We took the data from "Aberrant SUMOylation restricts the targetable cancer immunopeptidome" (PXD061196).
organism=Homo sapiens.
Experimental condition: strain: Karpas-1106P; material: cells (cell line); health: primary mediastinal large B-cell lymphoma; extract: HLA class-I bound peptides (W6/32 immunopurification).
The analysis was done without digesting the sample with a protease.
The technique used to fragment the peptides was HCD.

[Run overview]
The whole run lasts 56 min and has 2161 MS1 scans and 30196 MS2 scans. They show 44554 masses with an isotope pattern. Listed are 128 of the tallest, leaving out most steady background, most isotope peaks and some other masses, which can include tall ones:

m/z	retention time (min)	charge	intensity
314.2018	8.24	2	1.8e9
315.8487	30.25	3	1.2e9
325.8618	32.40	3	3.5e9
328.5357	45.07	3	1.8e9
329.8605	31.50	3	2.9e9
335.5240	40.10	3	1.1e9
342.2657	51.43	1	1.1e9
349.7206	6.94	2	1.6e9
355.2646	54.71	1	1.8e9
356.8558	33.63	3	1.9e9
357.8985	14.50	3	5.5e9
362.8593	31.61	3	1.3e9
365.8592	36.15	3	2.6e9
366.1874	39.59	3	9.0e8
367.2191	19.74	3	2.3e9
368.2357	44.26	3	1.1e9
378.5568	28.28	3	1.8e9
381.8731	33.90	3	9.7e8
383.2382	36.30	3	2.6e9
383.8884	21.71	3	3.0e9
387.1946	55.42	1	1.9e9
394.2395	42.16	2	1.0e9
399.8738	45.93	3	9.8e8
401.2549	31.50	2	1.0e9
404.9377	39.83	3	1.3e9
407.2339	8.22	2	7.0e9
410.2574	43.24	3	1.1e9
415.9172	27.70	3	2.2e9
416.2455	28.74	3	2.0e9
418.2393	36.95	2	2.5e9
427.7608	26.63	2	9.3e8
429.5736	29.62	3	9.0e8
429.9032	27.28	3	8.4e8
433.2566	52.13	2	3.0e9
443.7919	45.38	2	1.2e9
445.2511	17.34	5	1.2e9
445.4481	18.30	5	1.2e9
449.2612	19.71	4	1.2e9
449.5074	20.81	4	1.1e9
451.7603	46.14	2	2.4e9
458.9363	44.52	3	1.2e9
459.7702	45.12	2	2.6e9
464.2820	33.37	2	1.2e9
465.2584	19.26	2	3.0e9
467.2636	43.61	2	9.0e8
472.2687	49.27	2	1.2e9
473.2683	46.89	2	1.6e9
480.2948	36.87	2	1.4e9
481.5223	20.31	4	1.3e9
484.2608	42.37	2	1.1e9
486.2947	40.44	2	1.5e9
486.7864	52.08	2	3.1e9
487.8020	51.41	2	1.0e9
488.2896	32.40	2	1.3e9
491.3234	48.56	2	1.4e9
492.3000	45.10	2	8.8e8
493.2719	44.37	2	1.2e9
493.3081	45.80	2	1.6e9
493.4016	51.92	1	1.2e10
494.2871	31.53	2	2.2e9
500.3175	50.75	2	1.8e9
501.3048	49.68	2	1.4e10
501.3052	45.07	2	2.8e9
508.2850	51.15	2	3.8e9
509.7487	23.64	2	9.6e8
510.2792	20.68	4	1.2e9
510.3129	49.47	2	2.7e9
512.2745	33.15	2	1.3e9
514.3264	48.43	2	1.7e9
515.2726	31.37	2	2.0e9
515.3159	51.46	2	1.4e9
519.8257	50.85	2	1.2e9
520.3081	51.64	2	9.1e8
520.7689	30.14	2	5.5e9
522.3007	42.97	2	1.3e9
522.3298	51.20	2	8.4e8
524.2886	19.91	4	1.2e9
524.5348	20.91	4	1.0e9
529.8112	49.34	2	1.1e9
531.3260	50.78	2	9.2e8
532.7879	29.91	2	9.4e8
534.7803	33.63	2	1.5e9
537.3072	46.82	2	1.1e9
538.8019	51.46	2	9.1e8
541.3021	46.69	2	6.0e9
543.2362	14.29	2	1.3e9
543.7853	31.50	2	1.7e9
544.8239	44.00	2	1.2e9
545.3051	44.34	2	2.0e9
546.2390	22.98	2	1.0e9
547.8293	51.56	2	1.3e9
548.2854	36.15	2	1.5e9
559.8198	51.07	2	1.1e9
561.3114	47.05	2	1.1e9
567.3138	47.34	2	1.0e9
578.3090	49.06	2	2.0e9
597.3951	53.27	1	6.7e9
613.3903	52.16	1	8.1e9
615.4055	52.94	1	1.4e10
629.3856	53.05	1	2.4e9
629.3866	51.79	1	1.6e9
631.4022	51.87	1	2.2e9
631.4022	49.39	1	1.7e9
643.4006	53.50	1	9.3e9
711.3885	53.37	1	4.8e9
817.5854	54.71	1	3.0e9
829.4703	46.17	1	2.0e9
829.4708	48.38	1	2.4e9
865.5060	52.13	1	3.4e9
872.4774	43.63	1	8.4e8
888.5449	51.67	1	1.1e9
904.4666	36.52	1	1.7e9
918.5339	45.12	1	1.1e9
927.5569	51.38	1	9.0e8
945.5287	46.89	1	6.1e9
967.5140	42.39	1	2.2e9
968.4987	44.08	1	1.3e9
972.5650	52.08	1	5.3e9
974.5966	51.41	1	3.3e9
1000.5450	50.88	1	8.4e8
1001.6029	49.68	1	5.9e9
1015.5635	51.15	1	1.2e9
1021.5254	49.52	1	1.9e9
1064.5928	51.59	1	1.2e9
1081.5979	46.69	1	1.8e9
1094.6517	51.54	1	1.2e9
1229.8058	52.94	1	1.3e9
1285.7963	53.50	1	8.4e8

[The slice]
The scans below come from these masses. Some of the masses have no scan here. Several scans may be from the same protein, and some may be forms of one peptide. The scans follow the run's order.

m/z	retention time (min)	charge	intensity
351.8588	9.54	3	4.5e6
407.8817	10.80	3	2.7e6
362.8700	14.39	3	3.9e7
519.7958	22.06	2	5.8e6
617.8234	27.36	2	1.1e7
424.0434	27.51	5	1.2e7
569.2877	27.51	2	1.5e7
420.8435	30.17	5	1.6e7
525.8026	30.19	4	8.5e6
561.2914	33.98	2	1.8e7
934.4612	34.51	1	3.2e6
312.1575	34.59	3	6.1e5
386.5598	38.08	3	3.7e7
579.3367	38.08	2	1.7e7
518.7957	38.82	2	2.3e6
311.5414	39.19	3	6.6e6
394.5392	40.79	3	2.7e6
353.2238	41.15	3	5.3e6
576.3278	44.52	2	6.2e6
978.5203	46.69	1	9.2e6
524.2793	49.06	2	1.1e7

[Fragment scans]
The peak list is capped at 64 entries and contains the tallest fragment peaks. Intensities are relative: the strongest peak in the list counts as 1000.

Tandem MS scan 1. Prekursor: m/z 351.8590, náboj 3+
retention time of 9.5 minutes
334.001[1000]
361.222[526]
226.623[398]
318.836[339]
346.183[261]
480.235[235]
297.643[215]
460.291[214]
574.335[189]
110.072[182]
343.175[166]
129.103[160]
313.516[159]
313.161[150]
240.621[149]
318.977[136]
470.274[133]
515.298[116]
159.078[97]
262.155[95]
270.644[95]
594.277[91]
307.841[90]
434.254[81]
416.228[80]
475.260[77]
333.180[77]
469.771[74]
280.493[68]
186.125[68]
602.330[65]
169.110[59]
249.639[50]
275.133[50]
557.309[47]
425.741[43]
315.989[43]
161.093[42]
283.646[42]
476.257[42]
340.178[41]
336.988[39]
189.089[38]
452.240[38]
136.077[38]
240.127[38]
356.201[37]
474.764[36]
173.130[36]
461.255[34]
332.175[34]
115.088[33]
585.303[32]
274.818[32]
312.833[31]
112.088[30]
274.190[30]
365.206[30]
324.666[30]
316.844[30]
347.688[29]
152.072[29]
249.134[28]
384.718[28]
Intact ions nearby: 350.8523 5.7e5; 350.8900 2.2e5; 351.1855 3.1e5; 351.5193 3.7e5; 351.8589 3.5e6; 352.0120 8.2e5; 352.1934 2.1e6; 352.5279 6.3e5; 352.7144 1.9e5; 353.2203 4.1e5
Assigned peaks:
| m/z | ion |
|---|---|
| 274.190 | y2 +RV |
| 361.222 | y3 +S |
| 460.291 | y4 +V |
| 574.335 | y5 +N |
| 356.201 | y6++ +H |
| 434.254 | y7++ +R |
| 469.771 | y8++ +A |
| 313.516 | y8+++ |
| 343.175 | b3 +DAR |
| 480.235 | b4 +H |
| 240.621 | b4++ |
| 594.277 | b5 +N |
| 297.643 | b5++ |
| 557.309 | y5-NH3 |
| 347.688 | y6-NH3++ |
| 425.741 | y7-NH3++ |
| 461.255 | y8-NH3++ |
| 159.078 | a2 |
| 452.240 | a4 |
| 346.183 | p-NH3+++ |
| 365.206 | internal ARH |
| 110.072 | H immonium |
| 112.088 | R-NH3 immonium |
Call: DARHNVSRV (0.99)

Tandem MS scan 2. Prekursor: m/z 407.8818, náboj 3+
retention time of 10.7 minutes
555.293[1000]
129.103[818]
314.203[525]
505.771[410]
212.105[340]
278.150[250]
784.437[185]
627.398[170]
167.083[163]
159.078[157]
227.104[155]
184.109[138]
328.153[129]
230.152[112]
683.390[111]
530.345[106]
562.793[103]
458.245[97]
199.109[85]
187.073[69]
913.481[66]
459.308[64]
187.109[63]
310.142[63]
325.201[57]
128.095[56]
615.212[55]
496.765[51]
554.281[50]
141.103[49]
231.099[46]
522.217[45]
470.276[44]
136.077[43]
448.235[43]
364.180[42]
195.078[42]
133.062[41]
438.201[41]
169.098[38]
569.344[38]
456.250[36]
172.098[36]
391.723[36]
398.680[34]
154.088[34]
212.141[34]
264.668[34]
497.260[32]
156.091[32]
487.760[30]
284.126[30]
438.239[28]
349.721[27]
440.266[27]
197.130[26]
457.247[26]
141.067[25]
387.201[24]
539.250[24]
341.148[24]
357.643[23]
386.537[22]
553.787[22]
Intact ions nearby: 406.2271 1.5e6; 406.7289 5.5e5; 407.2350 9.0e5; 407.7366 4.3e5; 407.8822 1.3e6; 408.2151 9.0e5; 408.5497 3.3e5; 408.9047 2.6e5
Assigned peaks:
| m/z | ion |
|---|---|
| 231.099 | y2 +PD |
| 387.201 | y3 +R |
| 555.293 | y5 +PA |
| 278.150 | y5++ |
| 683.390 | y6 +K |
| 784.437 | y7 +T |
| 913.481 | y8 +E |
| 457.247 | y8++ |
| 505.771 | y9++ +P |
| 562.793 | y10++ +N |
| 212.105 | b2 +PN |
| 438.201 | b4 +PE |
| 539.250 | b5 +T |
| 448.235 | y8-H2O++ |
| 496.765 | y9-H2O++ |
| 497.260 | y9-NH3++ |
| 553.787 | y10-H2O++ |
| 554.281 | y10-NH3++ |
| 195.078 | b2-NH3 |
| 487.760 | b9-NH3++ |
| 184.109 | a2 |
| 141.103 | internal PA-CO |
| 169.098 | internal PA |
| 199.109 | internal PE-CO |
| 212.141 | internal TK-H2O |
| 227.104 | internal PE |
| 230.152 | internal TK |
| 310.142 | internal PET-H2O |
| 325.201 | internal PAR |
| 328.153 | internal PET |
| 341.148 | internal NPE |
| 456.250 | internal PETK |
Call: PNPETKPARPD (0.99)

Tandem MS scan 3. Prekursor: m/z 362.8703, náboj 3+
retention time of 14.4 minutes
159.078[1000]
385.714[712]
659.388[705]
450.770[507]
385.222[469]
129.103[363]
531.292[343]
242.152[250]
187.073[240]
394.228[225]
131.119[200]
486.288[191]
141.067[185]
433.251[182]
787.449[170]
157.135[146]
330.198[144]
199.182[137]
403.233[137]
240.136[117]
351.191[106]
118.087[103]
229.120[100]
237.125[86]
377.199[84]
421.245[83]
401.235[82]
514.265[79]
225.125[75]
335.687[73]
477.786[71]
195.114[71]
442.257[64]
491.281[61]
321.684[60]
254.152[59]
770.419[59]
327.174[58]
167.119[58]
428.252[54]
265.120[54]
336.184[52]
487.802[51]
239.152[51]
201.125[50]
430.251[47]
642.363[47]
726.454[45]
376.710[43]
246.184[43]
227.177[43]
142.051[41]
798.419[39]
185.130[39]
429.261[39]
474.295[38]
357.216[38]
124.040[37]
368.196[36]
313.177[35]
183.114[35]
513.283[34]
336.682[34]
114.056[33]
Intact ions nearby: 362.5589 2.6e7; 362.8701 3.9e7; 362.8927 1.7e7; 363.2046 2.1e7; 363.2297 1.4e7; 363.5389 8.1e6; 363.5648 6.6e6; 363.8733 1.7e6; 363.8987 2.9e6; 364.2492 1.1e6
Assigned peaks:
| m/z | ion |
|---|---|
| 118.087 | y1 +V |
| 403.233 | y3 +RE |
| 531.292 | y4 +Q |
| 659.388 | y5 +K |
| 330.198 | y5++ |
| 787.449 | y6 +Q |
| 394.228 | y6++ |
| 450.770 | y7++ +L |
| 486.288 | y8++ +A |
| 187.073 | b2 +DA |
| 229.120 | y2-H2O |
| 385.222 | y3-H2O |
| 513.283 | y4-H2O |
| 514.265 | y4-NH3 |
| 642.363 | y5-NH3 |
| 321.684 | y5-NH3++ |
| 770.419 | y6-NH3 |
| 385.714 | y6-NH3++ |
| 442.257 | y7-NH3++ |
| 159.078 | a2 |
| 157.135 | internal AL-CO |
| 185.130 | internal AL |
| 242.152 | internal LQ |
Call: DALQKQREV (0.99)

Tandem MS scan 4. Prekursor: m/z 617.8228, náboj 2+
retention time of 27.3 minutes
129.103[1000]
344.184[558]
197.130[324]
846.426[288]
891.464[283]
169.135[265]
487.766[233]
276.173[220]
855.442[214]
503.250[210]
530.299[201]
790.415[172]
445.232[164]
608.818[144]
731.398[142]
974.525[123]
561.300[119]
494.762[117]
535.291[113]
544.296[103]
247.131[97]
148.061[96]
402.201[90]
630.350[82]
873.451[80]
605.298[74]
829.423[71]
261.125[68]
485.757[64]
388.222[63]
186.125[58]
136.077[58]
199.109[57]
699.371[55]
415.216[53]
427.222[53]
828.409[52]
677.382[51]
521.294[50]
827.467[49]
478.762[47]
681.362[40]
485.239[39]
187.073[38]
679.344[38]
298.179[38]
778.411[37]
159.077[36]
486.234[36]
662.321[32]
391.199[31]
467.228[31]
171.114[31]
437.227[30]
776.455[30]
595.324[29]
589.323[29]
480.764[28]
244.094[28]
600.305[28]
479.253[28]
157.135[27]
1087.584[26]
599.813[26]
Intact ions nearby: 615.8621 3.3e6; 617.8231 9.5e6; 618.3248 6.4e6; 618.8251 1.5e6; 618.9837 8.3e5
Assigned peaks:
| m/z | ion |
|---|---|
| 148.061 | y1 +E |
| 247.131 | y2 +V |
| 344.184 | y3 +P |
| 445.232 | y4 +T |
| 630.350 | y6 +GK |
| 731.398 | y7 +T |
| 846.426 | y8 +D |
| 974.525 | y9 +K |
| 487.766 | y9++ |
| 561.300 | y10++ +F |
| 261.125 | b2 +(+42.01)-AF |
| 605.298 | b5 +KDT |
| 662.321 | b6 +G |
| 790.415 | b7 +K |
| 891.464 | b8 +T |
| 494.762 | b9++ +P |
| 1087.584 | b10 +V |
| 544.296 | b10++ |
| 427.222 | y4-H2O |
| 828.409 | y8-H2O |
| 478.762 | y9-H2O++ |
| 479.253 | y9-NH3++ |
| 486.234 | b4-H2O |
| 873.451 | b8-H2O |
| 437.227 | b8-H2O++ |
| 485.757 | b9-H2O++ |
| 535.291 | b10-H2O++ |
| 608.818 | p-H2O++ |
| 159.077 | internal TG |
| 169.135 | internal PV-CO |
| 171.114 | internal TP-CO |
| 186.125 | internal GK |
| 197.130 | internal PV |
| 199.109 | internal TP |
| 276.173 | internal FK |
| 298.179 | internal TPV |
| 388.222 | internal TGKT |
| 391.199 | internal FKD |
| 402.201 | internal KDTG |
Call: (+42.01)-AFKDTGKTPVE (0.99)

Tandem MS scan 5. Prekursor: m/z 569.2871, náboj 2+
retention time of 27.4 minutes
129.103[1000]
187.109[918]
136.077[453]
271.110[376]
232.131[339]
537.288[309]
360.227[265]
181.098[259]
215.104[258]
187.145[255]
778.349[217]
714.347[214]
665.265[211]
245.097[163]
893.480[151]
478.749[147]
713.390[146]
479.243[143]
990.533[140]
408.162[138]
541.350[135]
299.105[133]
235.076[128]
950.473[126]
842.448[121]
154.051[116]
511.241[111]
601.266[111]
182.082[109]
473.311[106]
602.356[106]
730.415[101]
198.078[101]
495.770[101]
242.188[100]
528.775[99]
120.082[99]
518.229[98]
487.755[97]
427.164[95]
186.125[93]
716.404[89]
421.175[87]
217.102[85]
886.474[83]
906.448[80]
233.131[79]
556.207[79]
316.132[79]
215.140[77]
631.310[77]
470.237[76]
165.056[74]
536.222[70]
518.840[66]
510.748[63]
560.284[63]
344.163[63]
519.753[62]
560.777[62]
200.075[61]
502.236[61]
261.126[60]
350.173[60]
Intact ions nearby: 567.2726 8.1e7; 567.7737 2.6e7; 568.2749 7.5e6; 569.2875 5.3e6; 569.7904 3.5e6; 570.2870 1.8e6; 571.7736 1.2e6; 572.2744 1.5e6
Assigned peaks:
| m/z | ion |
|---|---|
| 232.131 | y2 +NV |
| 360.227 | y3 +K |
| 473.311 | y4 +I |
| 602.356 | y5 +E |
| 730.415 | y6 +Q |
| 893.480 | y7 +Y |
| 990.533 | y8 +P |
| 495.770 | y8++ |
| 245.097 | b2 +M(+15.99)P |
| 408.162 | b3 +Y |
| 536.222 | b4 +Q |
| 665.265 | b5 +E |
| 778.349 | b6 +I |
| 906.448 | b7 +K |
| 510.748 | b8++ +N |
| 215.104 | y2-NH3 |
| 713.390 | y6-NH3 |
| 181.098 | b2-CH4SO |
| 344.163 | b3-CH4SO |
| 601.266 | b5-CH4SO |
| 714.347 | b6-CH4SO |
| 842.448 | b7-CH4SO |
| 502.236 | b8-NH3++ |
| 217.102 | a2 |
| 537.288 | p-CH4SO++ |
| 560.284 | p-H2O++ |
| 560.777 | p-NH3++ |
| 421.175 | internal YQE |
| 518.229 | internal PYQE |
| 631.310 | internal PYQEI |
| 136.077 | Y immonium |
Call: M(+15.99)PYQEIKNV (0.99)

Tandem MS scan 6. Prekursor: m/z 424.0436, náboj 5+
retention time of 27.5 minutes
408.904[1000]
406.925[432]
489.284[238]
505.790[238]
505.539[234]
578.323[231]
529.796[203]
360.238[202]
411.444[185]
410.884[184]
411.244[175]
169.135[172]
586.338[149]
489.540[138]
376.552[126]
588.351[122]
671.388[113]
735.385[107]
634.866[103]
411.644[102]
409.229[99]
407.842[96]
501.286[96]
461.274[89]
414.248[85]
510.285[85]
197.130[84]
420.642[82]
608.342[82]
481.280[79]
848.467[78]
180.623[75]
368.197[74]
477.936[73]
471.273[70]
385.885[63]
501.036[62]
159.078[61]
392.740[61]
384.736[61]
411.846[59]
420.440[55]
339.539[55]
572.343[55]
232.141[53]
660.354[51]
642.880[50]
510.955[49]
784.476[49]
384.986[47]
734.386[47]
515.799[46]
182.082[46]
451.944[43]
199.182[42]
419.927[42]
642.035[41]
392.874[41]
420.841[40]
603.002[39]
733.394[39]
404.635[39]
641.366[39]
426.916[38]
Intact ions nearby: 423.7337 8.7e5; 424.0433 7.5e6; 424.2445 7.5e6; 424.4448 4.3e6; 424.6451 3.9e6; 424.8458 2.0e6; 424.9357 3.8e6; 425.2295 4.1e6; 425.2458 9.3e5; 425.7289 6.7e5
Assigned peaks:
| m/z | ion |
|---|---|
| 360.238 | y3 +GRK |
| 180.623 | y3++ |
| 489.284 | y4 +E |
| 588.351 | y5 +V |
| 735.385 | y6 +M(+15.99) |
| 368.197 | y6++ |
| 848.467 | y7 +I |
| 481.280 | y8++ +I |
| 733.394 | y12++ |
| 608.342 | y15+++ +KTK |
| 641.366 | y16+++ +V |
| 404.635 | y17^5 +P |
| 578.323 | b10++ |
| 385.885 | b10+++ |
| 634.866 | b11++ +I |
| 461.274 | b12+++ +I |
| 510.285 | b13+++ +M(+15.99) |
| 471.273 | y4-H2O |
| 671.388 | y6-CH4SO |
| 784.476 | y7-CH4SO |
| 411.244 | p-CH4SO^5 |
| 420.440 | p-H2O^5 |
| 420.642 | p-NH3^5 |
| 411.444 | p-CH4SO^5 M+1 |
| 411.644 | p-CH4SO^5 M+2 |
| 411.846 | p-CH4SO^5 M+3 |
| 420.841 | p-NH3^5 M+1 |
Call: PPVKTKFGYHIIM(+15.99)VEGRK (0.99)

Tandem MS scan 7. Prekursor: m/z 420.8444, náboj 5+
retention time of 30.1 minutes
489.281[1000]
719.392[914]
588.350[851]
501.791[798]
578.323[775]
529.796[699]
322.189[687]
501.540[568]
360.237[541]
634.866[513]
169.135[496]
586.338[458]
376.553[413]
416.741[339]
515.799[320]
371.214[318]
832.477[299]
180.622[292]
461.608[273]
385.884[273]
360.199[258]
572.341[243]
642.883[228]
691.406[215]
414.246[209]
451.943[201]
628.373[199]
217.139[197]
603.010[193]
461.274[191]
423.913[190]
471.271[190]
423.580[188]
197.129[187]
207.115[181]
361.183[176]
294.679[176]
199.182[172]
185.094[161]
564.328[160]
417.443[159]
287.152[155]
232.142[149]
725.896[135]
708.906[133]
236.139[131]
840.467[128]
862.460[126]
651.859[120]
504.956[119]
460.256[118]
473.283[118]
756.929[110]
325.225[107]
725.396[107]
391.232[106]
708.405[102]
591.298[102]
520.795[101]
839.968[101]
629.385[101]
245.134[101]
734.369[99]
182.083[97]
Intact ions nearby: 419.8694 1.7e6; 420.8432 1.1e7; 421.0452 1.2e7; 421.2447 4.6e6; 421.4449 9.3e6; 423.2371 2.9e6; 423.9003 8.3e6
Against scan 6, the neutral mass is about 16.00 Da lighter. Recurring here: scan 6's b10++, b10+++, b11++, b12+++, y3, y3++, y4 and y5. Moved by the same mass, divided by the ion's charge: scan 6's b13+++ to 504.956, y6 to 719.392, y6++ to 360.199, y7 to 832.477, y8++ to 473.283.
Assigned peaks:
| m/z | ion |
|---|---|
| 360.237 | y3 +GRK |
| 180.622 | y3++ |
| 489.281 | y4 +E |
| 588.350 | y5 +V |
| 294.679 | y5++ |
| 719.392 | y6 +M |
| 360.199 | y6++ |
| 832.477 | y7 +I |
| 416.741 | y7++ |
| 473.283 | y8++ +I |
| 651.859 | y11++ +GYH |
| 725.396 | y12++ +F |
| 839.968 | y14++ +TK |
| 603.010 | y15+++ +K |
| 578.323 | b10++ |
| 385.884 | b10+++ |
| 634.866 | b11++ +I |
| 423.580 | b11+++ |
| 691.406 | b12++ +I |
| 461.274 | b12+++ |
| 756.929 | b13++ +M |
| 504.956 | b13+++ |
| 471.271 | y4-H2O |
| 236.139 | y4-H2O++ |
| 391.232 | b7-NH3++ |
| 417.443 | p-NH3^5 |
| 169.135 | internal PV-CO |
| 197.129 | internal PV |
| 217.139 | internal IM-CO |
| 245.134 | internal IM |
| 325.225 | internal PVK |
| 423.913 | b11+++ M+1 |
| 461.608 | b12+++ M+1 |
| 725.896 | y12++ M+1 |
| 840.467 | y14++ M+1 |
Call: PPVKTKFGYHIIMVEGRK (0.99)

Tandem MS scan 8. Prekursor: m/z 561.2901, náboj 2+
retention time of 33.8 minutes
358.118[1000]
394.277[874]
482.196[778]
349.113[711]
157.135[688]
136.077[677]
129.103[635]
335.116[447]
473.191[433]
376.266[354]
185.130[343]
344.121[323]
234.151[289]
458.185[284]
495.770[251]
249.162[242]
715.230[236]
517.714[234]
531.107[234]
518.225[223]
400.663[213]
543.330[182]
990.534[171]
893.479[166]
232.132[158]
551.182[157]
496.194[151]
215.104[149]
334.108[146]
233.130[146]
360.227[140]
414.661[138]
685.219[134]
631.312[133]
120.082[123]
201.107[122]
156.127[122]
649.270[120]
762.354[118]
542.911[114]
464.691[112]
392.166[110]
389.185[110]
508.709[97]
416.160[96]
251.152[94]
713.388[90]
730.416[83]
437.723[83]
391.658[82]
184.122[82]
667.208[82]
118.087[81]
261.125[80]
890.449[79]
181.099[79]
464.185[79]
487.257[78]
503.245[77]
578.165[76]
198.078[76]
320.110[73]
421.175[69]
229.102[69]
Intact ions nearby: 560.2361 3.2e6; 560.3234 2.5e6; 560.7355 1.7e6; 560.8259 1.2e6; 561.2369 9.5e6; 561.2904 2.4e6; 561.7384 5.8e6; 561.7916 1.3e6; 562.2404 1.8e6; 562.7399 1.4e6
Relative to scan 5, this peptide measures about 15.99 Da lighter. The peaks in common include that scan's y2, y3, y6, y7, y8 and y8++. Moved by the same mass: that scan's b2 to 229.102, b3 to 392.166, b5 to 649.270, b6 to 762.354, b7 to 890.449.
Assigned peaks:
| m/z | ion |
|---|---|
| 118.087 | y1 +V |
| 232.132 | y2 +N |
| 360.227 | y3 +K |
| 730.416 | y6 +QEI |
| 893.479 | y7 +Y |
| 990.534 | y8 +P |
| 495.770 | y8++ |
| 229.102 | b2 +MP |
| 392.166 | b3 +Y |
| 649.270 | b5 +QE |
| 762.354 | b6 +I |
| 890.449 | b7 +K |
| 215.104 | y2-NH3 |
| 713.388 | y6-NH3 |
| 487.257 | y8-NH3++ |
| 201.107 | a2 |
| 136.077 | Y immonium |
Call: MPYQEIKNV (0.99)

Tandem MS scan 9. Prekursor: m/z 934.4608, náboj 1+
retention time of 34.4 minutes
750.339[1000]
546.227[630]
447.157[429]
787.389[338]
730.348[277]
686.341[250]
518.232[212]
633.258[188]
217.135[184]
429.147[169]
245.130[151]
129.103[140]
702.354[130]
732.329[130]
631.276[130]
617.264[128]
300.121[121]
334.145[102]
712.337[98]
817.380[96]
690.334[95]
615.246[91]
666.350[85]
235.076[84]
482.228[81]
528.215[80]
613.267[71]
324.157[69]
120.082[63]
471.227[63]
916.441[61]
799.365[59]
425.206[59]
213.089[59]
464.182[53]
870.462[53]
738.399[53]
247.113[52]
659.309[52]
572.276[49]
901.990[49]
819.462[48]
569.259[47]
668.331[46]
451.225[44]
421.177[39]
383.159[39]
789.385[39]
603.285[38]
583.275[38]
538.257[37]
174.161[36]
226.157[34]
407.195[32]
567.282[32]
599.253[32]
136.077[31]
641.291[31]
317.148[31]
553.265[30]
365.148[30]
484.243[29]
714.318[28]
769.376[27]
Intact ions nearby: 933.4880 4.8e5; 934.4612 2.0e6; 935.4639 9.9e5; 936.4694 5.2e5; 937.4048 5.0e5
Assigned peaks:
| m/z | ion |
|---|---|
| 451.225 | y4 |
| 538.257 | y5 +S |
| 750.339 | y7 +PD |
| 484.243 | b5 |
| 631.276 | b6 +M(+15.99) |
| 730.348 | b7 +V |
| 817.380 | b8 +S |
| 686.341 | y7-CH4SO |
| 732.329 | y7-H2O |
| 567.282 | b6-CH4SO |
| 613.267 | b6-H2O |
| 666.350 | b7-CH4SO |
| 712.337 | b7-H2O |
| 799.365 | b8-H2O |
| 603.285 | a6 |
| 702.354 | a7 |
| 789.385 | a8 |
| 870.462 | p-CH4SO |
| 916.441 | p-H2O |
| 300.121 | internal PDS |
| 334.145 | internal SM(+15.99)V |
| 421.177 | internal SM(+15.99)VS |
| 447.157 | internal PDSM(+15.99) |
| 546.227 | internal PDSM(+15.99)V |
| 633.258 | internal PDSM(+15.99)VS |
Call: ALPDSM(+15.99)VSV (0.99)

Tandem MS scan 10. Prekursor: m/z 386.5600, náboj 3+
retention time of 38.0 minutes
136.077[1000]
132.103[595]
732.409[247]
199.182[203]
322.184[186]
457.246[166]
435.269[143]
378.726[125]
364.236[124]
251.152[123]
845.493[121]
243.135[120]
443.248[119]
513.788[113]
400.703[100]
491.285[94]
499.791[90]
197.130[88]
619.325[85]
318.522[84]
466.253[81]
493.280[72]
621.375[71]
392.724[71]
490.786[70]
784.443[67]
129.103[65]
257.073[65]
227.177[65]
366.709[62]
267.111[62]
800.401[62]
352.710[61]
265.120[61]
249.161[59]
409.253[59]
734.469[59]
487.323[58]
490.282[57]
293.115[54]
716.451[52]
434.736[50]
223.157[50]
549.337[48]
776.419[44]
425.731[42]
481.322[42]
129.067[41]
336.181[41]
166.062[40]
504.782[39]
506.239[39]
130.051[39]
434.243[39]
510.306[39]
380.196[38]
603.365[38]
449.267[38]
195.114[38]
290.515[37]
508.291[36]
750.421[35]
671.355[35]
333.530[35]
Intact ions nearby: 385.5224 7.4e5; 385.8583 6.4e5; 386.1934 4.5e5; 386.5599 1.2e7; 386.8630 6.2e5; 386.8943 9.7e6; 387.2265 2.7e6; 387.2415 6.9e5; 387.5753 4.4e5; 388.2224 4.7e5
Assigned peaks:
| m/z | ion |
|---|---|
| 132.103 | y1 +L |
| 466.253 | y7++ |
| 227.177 | b2 +LL |
| 364.236 | b3 +H |
| 493.280 | b4 +E |
| 621.375 | b5 +K |
| 449.267 | b7++ +LY |
| 513.788 | b8++ +E |
| 243.135 | y2-H2O |
| 776.419 | y6-H2O |
| 457.246 | y7-H2O++ |
| 603.365 | b5-H2O |
| 716.451 | b6-H2O |
| 504.782 | b8-H2O++ |
| 199.182 | a2 |
| 223.157 | internal LH-CO |
| 251.152 | internal LH |
| 265.120 | internal YE-CO |
| 267.111 | internal HE |
| 293.115 | internal YE |
| 380.196 | internal LHE |
| 508.291 | internal LHEK |
| 136.077 | Y immonium |
Call: LLHEKLYEL (0.99)

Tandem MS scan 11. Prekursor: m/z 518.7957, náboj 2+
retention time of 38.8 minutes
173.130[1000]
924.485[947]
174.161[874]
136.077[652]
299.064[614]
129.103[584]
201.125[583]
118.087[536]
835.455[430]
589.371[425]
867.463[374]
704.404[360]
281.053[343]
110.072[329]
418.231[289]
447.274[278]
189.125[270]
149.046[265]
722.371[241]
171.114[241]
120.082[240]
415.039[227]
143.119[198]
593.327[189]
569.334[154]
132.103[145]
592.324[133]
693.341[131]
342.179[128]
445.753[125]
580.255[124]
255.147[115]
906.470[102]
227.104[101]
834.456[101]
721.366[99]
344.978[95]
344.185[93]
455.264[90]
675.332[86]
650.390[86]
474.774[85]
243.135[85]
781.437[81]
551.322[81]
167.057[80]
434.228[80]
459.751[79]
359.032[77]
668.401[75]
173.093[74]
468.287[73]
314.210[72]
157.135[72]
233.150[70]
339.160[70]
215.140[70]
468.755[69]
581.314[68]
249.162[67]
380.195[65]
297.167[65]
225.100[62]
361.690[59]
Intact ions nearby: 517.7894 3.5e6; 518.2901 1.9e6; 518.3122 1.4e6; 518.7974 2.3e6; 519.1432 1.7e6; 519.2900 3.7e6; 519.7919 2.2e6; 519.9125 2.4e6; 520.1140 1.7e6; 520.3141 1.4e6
Assigned peaks: nothing assigned
Call: no peptide assigned

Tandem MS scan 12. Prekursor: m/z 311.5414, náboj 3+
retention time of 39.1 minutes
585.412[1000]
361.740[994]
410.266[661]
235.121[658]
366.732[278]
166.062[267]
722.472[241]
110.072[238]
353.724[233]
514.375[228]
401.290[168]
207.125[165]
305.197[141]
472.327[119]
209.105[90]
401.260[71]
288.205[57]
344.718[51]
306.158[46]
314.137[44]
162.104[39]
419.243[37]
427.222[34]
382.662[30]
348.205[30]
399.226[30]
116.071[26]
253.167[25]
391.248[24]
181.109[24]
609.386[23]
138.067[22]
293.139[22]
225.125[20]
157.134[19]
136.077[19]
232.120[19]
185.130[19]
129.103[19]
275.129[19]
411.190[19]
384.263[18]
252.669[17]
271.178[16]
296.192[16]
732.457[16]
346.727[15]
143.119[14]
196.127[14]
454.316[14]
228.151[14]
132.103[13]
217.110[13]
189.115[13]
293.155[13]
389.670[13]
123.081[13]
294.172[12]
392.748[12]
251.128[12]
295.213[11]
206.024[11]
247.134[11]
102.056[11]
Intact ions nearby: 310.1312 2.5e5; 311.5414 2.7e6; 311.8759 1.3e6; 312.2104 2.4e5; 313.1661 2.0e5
Assigned peaks:
| m/z | ion |
|---|---|
| 132.103 | y1 +L |
| 288.205 | y2 +R |
| 401.290 | y3 +L |
| 514.375 | y4 +I |
| 585.412 | y5 +A |
| 722.472 | y6 +H |
| 361.740 | y6++ |
| 410.266 | y7++ +P |
| 348.205 | b3 +LPH |
| 419.243 | b4 +A |
| 401.260 | b7++ +ILR |
| 271.178 | y2-NH3 |
| 384.263 | y3-NH3 |
| 392.748 | b7-NH3++ |
| 391.248 | a4 |
| 157.134 | internal AI-CO |
| 181.109 | internal HA-CO |
| 185.130 | internal AI |
| 207.125 | internal PH-CO |
| 209.105 | internal HA |
| 235.121 | internal PH |
| 306.158 | internal PHA |
| 454.316 | internal AILR |
| 110.072 | H immonium |
Call: LPHAILRL (0.99)

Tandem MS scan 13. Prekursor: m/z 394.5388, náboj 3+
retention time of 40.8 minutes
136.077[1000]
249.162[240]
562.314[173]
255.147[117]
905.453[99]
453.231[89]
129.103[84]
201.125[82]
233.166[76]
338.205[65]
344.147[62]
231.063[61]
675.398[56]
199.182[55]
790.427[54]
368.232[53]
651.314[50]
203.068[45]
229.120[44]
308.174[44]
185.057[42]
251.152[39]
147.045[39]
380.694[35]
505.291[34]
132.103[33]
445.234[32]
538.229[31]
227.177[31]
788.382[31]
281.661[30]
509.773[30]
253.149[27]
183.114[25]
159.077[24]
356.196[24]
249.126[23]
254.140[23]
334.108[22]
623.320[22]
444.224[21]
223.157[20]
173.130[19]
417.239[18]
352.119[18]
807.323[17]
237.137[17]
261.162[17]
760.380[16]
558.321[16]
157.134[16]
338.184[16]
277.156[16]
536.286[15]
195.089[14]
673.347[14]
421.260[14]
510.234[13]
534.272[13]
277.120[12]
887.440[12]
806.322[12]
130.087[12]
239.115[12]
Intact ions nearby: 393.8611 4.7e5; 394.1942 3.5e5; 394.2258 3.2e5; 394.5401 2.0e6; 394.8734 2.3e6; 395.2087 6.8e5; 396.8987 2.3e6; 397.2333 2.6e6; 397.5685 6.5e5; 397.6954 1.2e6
Assigned peaks:
| m/z | ion |
|---|---|
| 255.147 | y2 +HV |
| 368.232 | y3 +L |
| 505.291 | y4 +H |
| 253.149 | y4++ |
| 562.314 | y5 +G |
| 281.661 | y5++ |
| 675.398 | y6 +L |
| 338.205 | y6++ |
| 790.427 | y7 +D |
| 905.453 | y8 +D |
| 453.231 | y8++ |
| 509.773 | y9++ +I |
| 277.156 | b2 +YI |
| 237.137 | y2-H2O |
| 887.440 | y8-H2O |
| 444.224 | y8-H2O++ |
| 249.162 | a2 |
| 195.089 | internal GH |
| 201.125 | internal ID-CO |
| 203.068 | internal DD-CO |
| 223.157 | internal HL-CO |
| 229.120 | internal ID |
| 231.063 | internal DD |
| 251.152 | internal HL |
| 308.174 | internal LGH |
| 344.147 | internal IDD |
| 421.260 | internal LGHL |
| 445.234 | internal GHLH |
| 136.077 | Y immonium |
Call: YIDDLGHLHV (0.99)

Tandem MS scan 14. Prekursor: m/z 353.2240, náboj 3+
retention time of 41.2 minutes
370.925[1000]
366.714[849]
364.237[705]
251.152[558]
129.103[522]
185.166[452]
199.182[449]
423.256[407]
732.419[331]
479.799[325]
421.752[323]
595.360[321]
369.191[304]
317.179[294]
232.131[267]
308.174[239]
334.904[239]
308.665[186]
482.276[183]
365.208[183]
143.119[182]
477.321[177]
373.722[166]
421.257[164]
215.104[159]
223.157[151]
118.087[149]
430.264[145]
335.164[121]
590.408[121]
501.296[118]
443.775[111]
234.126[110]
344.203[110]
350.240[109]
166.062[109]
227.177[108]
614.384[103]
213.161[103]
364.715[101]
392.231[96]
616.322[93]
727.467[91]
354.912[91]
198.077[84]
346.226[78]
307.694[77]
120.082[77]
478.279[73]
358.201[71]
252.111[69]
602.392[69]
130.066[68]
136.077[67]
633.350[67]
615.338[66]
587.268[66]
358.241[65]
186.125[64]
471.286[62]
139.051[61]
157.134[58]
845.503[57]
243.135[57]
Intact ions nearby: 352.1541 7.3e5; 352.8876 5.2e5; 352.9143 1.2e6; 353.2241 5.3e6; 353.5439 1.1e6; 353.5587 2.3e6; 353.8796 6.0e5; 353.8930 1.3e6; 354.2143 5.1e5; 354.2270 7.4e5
Assigned peaks:
| m/z | ion |
|---|---|
| 118.087 | y1 +V |
| 232.131 | y2 +N |
| 369.191 | y3 +H |
| 482.276 | y4 +L |
| 595.360 | y5 +L |
| 732.419 | y6 +H |
| 366.714 | y6++ |
| 845.503 | y7 +L |
| 423.256 | y7++ |
| 479.799 | y8++ +L |
| 213.161 | b2 +VL |
| 215.104 | y2-NH3 |
| 358.201 | y6-NH3++ |
| 471.286 | y8-NH3++ |
| 185.166 | a2 |
| 364.237 | internal LLH |
| 477.321 | internal LLHL |
| 478.279 | internal LLHN |
| 501.296 | internal HLLH |
Call: VLLHLLHNV (0.99)

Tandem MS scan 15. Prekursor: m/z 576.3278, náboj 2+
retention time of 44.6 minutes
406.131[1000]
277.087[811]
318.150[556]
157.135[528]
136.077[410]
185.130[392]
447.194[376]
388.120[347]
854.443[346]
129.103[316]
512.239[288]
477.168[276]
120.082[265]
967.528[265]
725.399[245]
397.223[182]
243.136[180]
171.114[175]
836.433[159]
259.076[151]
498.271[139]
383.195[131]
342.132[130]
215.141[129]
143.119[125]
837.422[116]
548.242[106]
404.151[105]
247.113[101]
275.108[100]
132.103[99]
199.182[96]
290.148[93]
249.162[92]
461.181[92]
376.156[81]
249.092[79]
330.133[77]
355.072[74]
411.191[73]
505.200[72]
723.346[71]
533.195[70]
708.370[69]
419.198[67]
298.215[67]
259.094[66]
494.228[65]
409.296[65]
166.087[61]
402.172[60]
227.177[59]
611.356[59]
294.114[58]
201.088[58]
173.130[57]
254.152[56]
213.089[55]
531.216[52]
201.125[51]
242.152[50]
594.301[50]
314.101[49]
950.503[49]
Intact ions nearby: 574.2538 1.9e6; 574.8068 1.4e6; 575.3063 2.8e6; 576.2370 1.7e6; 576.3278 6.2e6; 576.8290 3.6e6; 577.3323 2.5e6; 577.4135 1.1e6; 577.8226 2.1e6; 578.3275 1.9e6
Assigned peaks:
| m/z | ion |
|---|---|
| 132.103 | y1 +I |
| 397.223 | y3 +HQ |
| 498.271 | y4 +T |
| 611.356 | y5 +L |
| 725.399 | y6 +N |
| 854.443 | y7 +E |
| 967.528 | y8 +I |
| 185.130 | b2 +AL |
| 298.215 | b3 +I |
| 242.152 | y2-H2O |
| 243.136 | y2-NH3 |
| 708.370 | y6-NH3 |
| 836.433 | y7-H2O |
| 837.422 | y7-NH3 |
| 950.503 | y8-NH3 |
| 157.135 | a2 |
Call: ALIENLTHQI (0.99)

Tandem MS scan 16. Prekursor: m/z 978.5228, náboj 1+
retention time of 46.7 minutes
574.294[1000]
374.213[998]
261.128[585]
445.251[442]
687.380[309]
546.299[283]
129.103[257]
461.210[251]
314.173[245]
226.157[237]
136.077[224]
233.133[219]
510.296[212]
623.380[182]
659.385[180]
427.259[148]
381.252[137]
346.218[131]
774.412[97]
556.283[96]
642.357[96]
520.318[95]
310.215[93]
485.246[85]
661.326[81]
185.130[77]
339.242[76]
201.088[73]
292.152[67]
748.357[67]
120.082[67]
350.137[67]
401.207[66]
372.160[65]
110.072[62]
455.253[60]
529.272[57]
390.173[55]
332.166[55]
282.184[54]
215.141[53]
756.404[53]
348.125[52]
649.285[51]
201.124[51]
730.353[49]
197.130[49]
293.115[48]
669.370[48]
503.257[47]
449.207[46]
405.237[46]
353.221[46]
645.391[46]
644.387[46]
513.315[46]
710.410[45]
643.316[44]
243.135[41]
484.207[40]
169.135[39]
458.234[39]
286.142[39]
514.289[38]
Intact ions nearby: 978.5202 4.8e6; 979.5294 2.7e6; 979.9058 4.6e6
Assigned peaks:
| m/z | ion |
|---|---|
| 292.152 | y3 +SSV |
| 405.237 | y4 +I |
| 261.128 | b2 +M(+15.99)L |
| 374.213 | b3 +L |
| 445.251 | b4 +A |
| 574.294 | b5 +E |
| 687.380 | b6 +I |
| 774.412 | b7 +S |
| 197.130 | b2-CH4SO |
| 310.215 | b3-CH4SO |
| 381.252 | b4-CH4SO |
| 510.296 | b5-CH4SO |
| 556.283 | b5-H2O |
| 623.380 | b6-CH4SO |
| 669.370 | b6-H2O |
| 710.410 | b7-CH4SO |
| 756.404 | b7-H2O |
| 233.133 | a2 |
| 346.218 | a3 |
| 546.299 | a5 |
| 659.385 | a6 |
| 185.130 | internal LA |
| 201.088 | internal AE |
| 201.124 | internal IS |
| 215.141 | internal EI-CO |
| 243.135 | internal EI |
| 314.173 | internal LAE |
| 401.207 | internal AEIS |
| 427.259 | internal LLAE |
Call: M(+15.99)LLAEISSV (0.99)

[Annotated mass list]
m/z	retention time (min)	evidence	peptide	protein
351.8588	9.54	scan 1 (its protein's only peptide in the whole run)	DARHNVSRV	DCAF12 (rests on one peptide)
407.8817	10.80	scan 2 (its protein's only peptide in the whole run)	PNPETKPARPD	CDC5L (rests on one peptide)
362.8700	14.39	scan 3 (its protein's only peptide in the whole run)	DALQKQREV	KIF4A (or a close relative) (rests on one peptide)
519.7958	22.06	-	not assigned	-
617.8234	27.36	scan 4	(+42.01)-AFKDTGKTPVE	RPS20
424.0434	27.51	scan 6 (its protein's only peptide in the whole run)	PPVKTKFGYHIIM(+15.99)VEGRK	PIN4 (rests on one peptide)
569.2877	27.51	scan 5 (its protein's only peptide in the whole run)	M(+15.99)PYQEIKNV	DIAPH1 (rests on one peptide)
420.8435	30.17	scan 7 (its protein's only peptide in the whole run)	PPVKTKFGYHIIMVEGRK	PIN4 (rests on one peptide)
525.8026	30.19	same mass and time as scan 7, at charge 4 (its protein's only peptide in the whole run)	PPVKTKFGYHIIMVEGRK	PIN4 (rests on one peptide)
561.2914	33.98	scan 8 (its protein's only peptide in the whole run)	MPYQEIKNV	DIAPH1 (rests on one peptide)
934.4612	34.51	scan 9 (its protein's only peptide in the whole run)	ALPDSM(+15.99)VSV	NBR1 (rests on one peptide)
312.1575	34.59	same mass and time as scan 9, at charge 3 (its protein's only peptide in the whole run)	ALPDSM(+15.99)VSV	NBR1 (rests on one peptide)
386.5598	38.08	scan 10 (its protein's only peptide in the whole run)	LLHEKLYEL	IFT74 (rests on one peptide)
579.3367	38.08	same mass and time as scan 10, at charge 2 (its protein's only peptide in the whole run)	LLHEKLYEL	IFT74 (rests on one peptide)
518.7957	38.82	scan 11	not assigned	-
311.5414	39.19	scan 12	LPHAILRL	ACTG1 (or a close relative)
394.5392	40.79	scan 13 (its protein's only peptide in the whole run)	YIDDLGHLHV	ZDHHC4 (rests on one peptide)
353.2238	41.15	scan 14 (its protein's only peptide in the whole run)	VLLHLLHNV	DDX54 (rests on one peptide)
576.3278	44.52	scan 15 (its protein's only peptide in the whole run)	ALIENLTHQI	PPIP5K1 (rests on one peptide)
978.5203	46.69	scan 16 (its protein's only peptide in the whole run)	M(+15.99)LLAEISSV	ANGEL2 (rests on one peptide)
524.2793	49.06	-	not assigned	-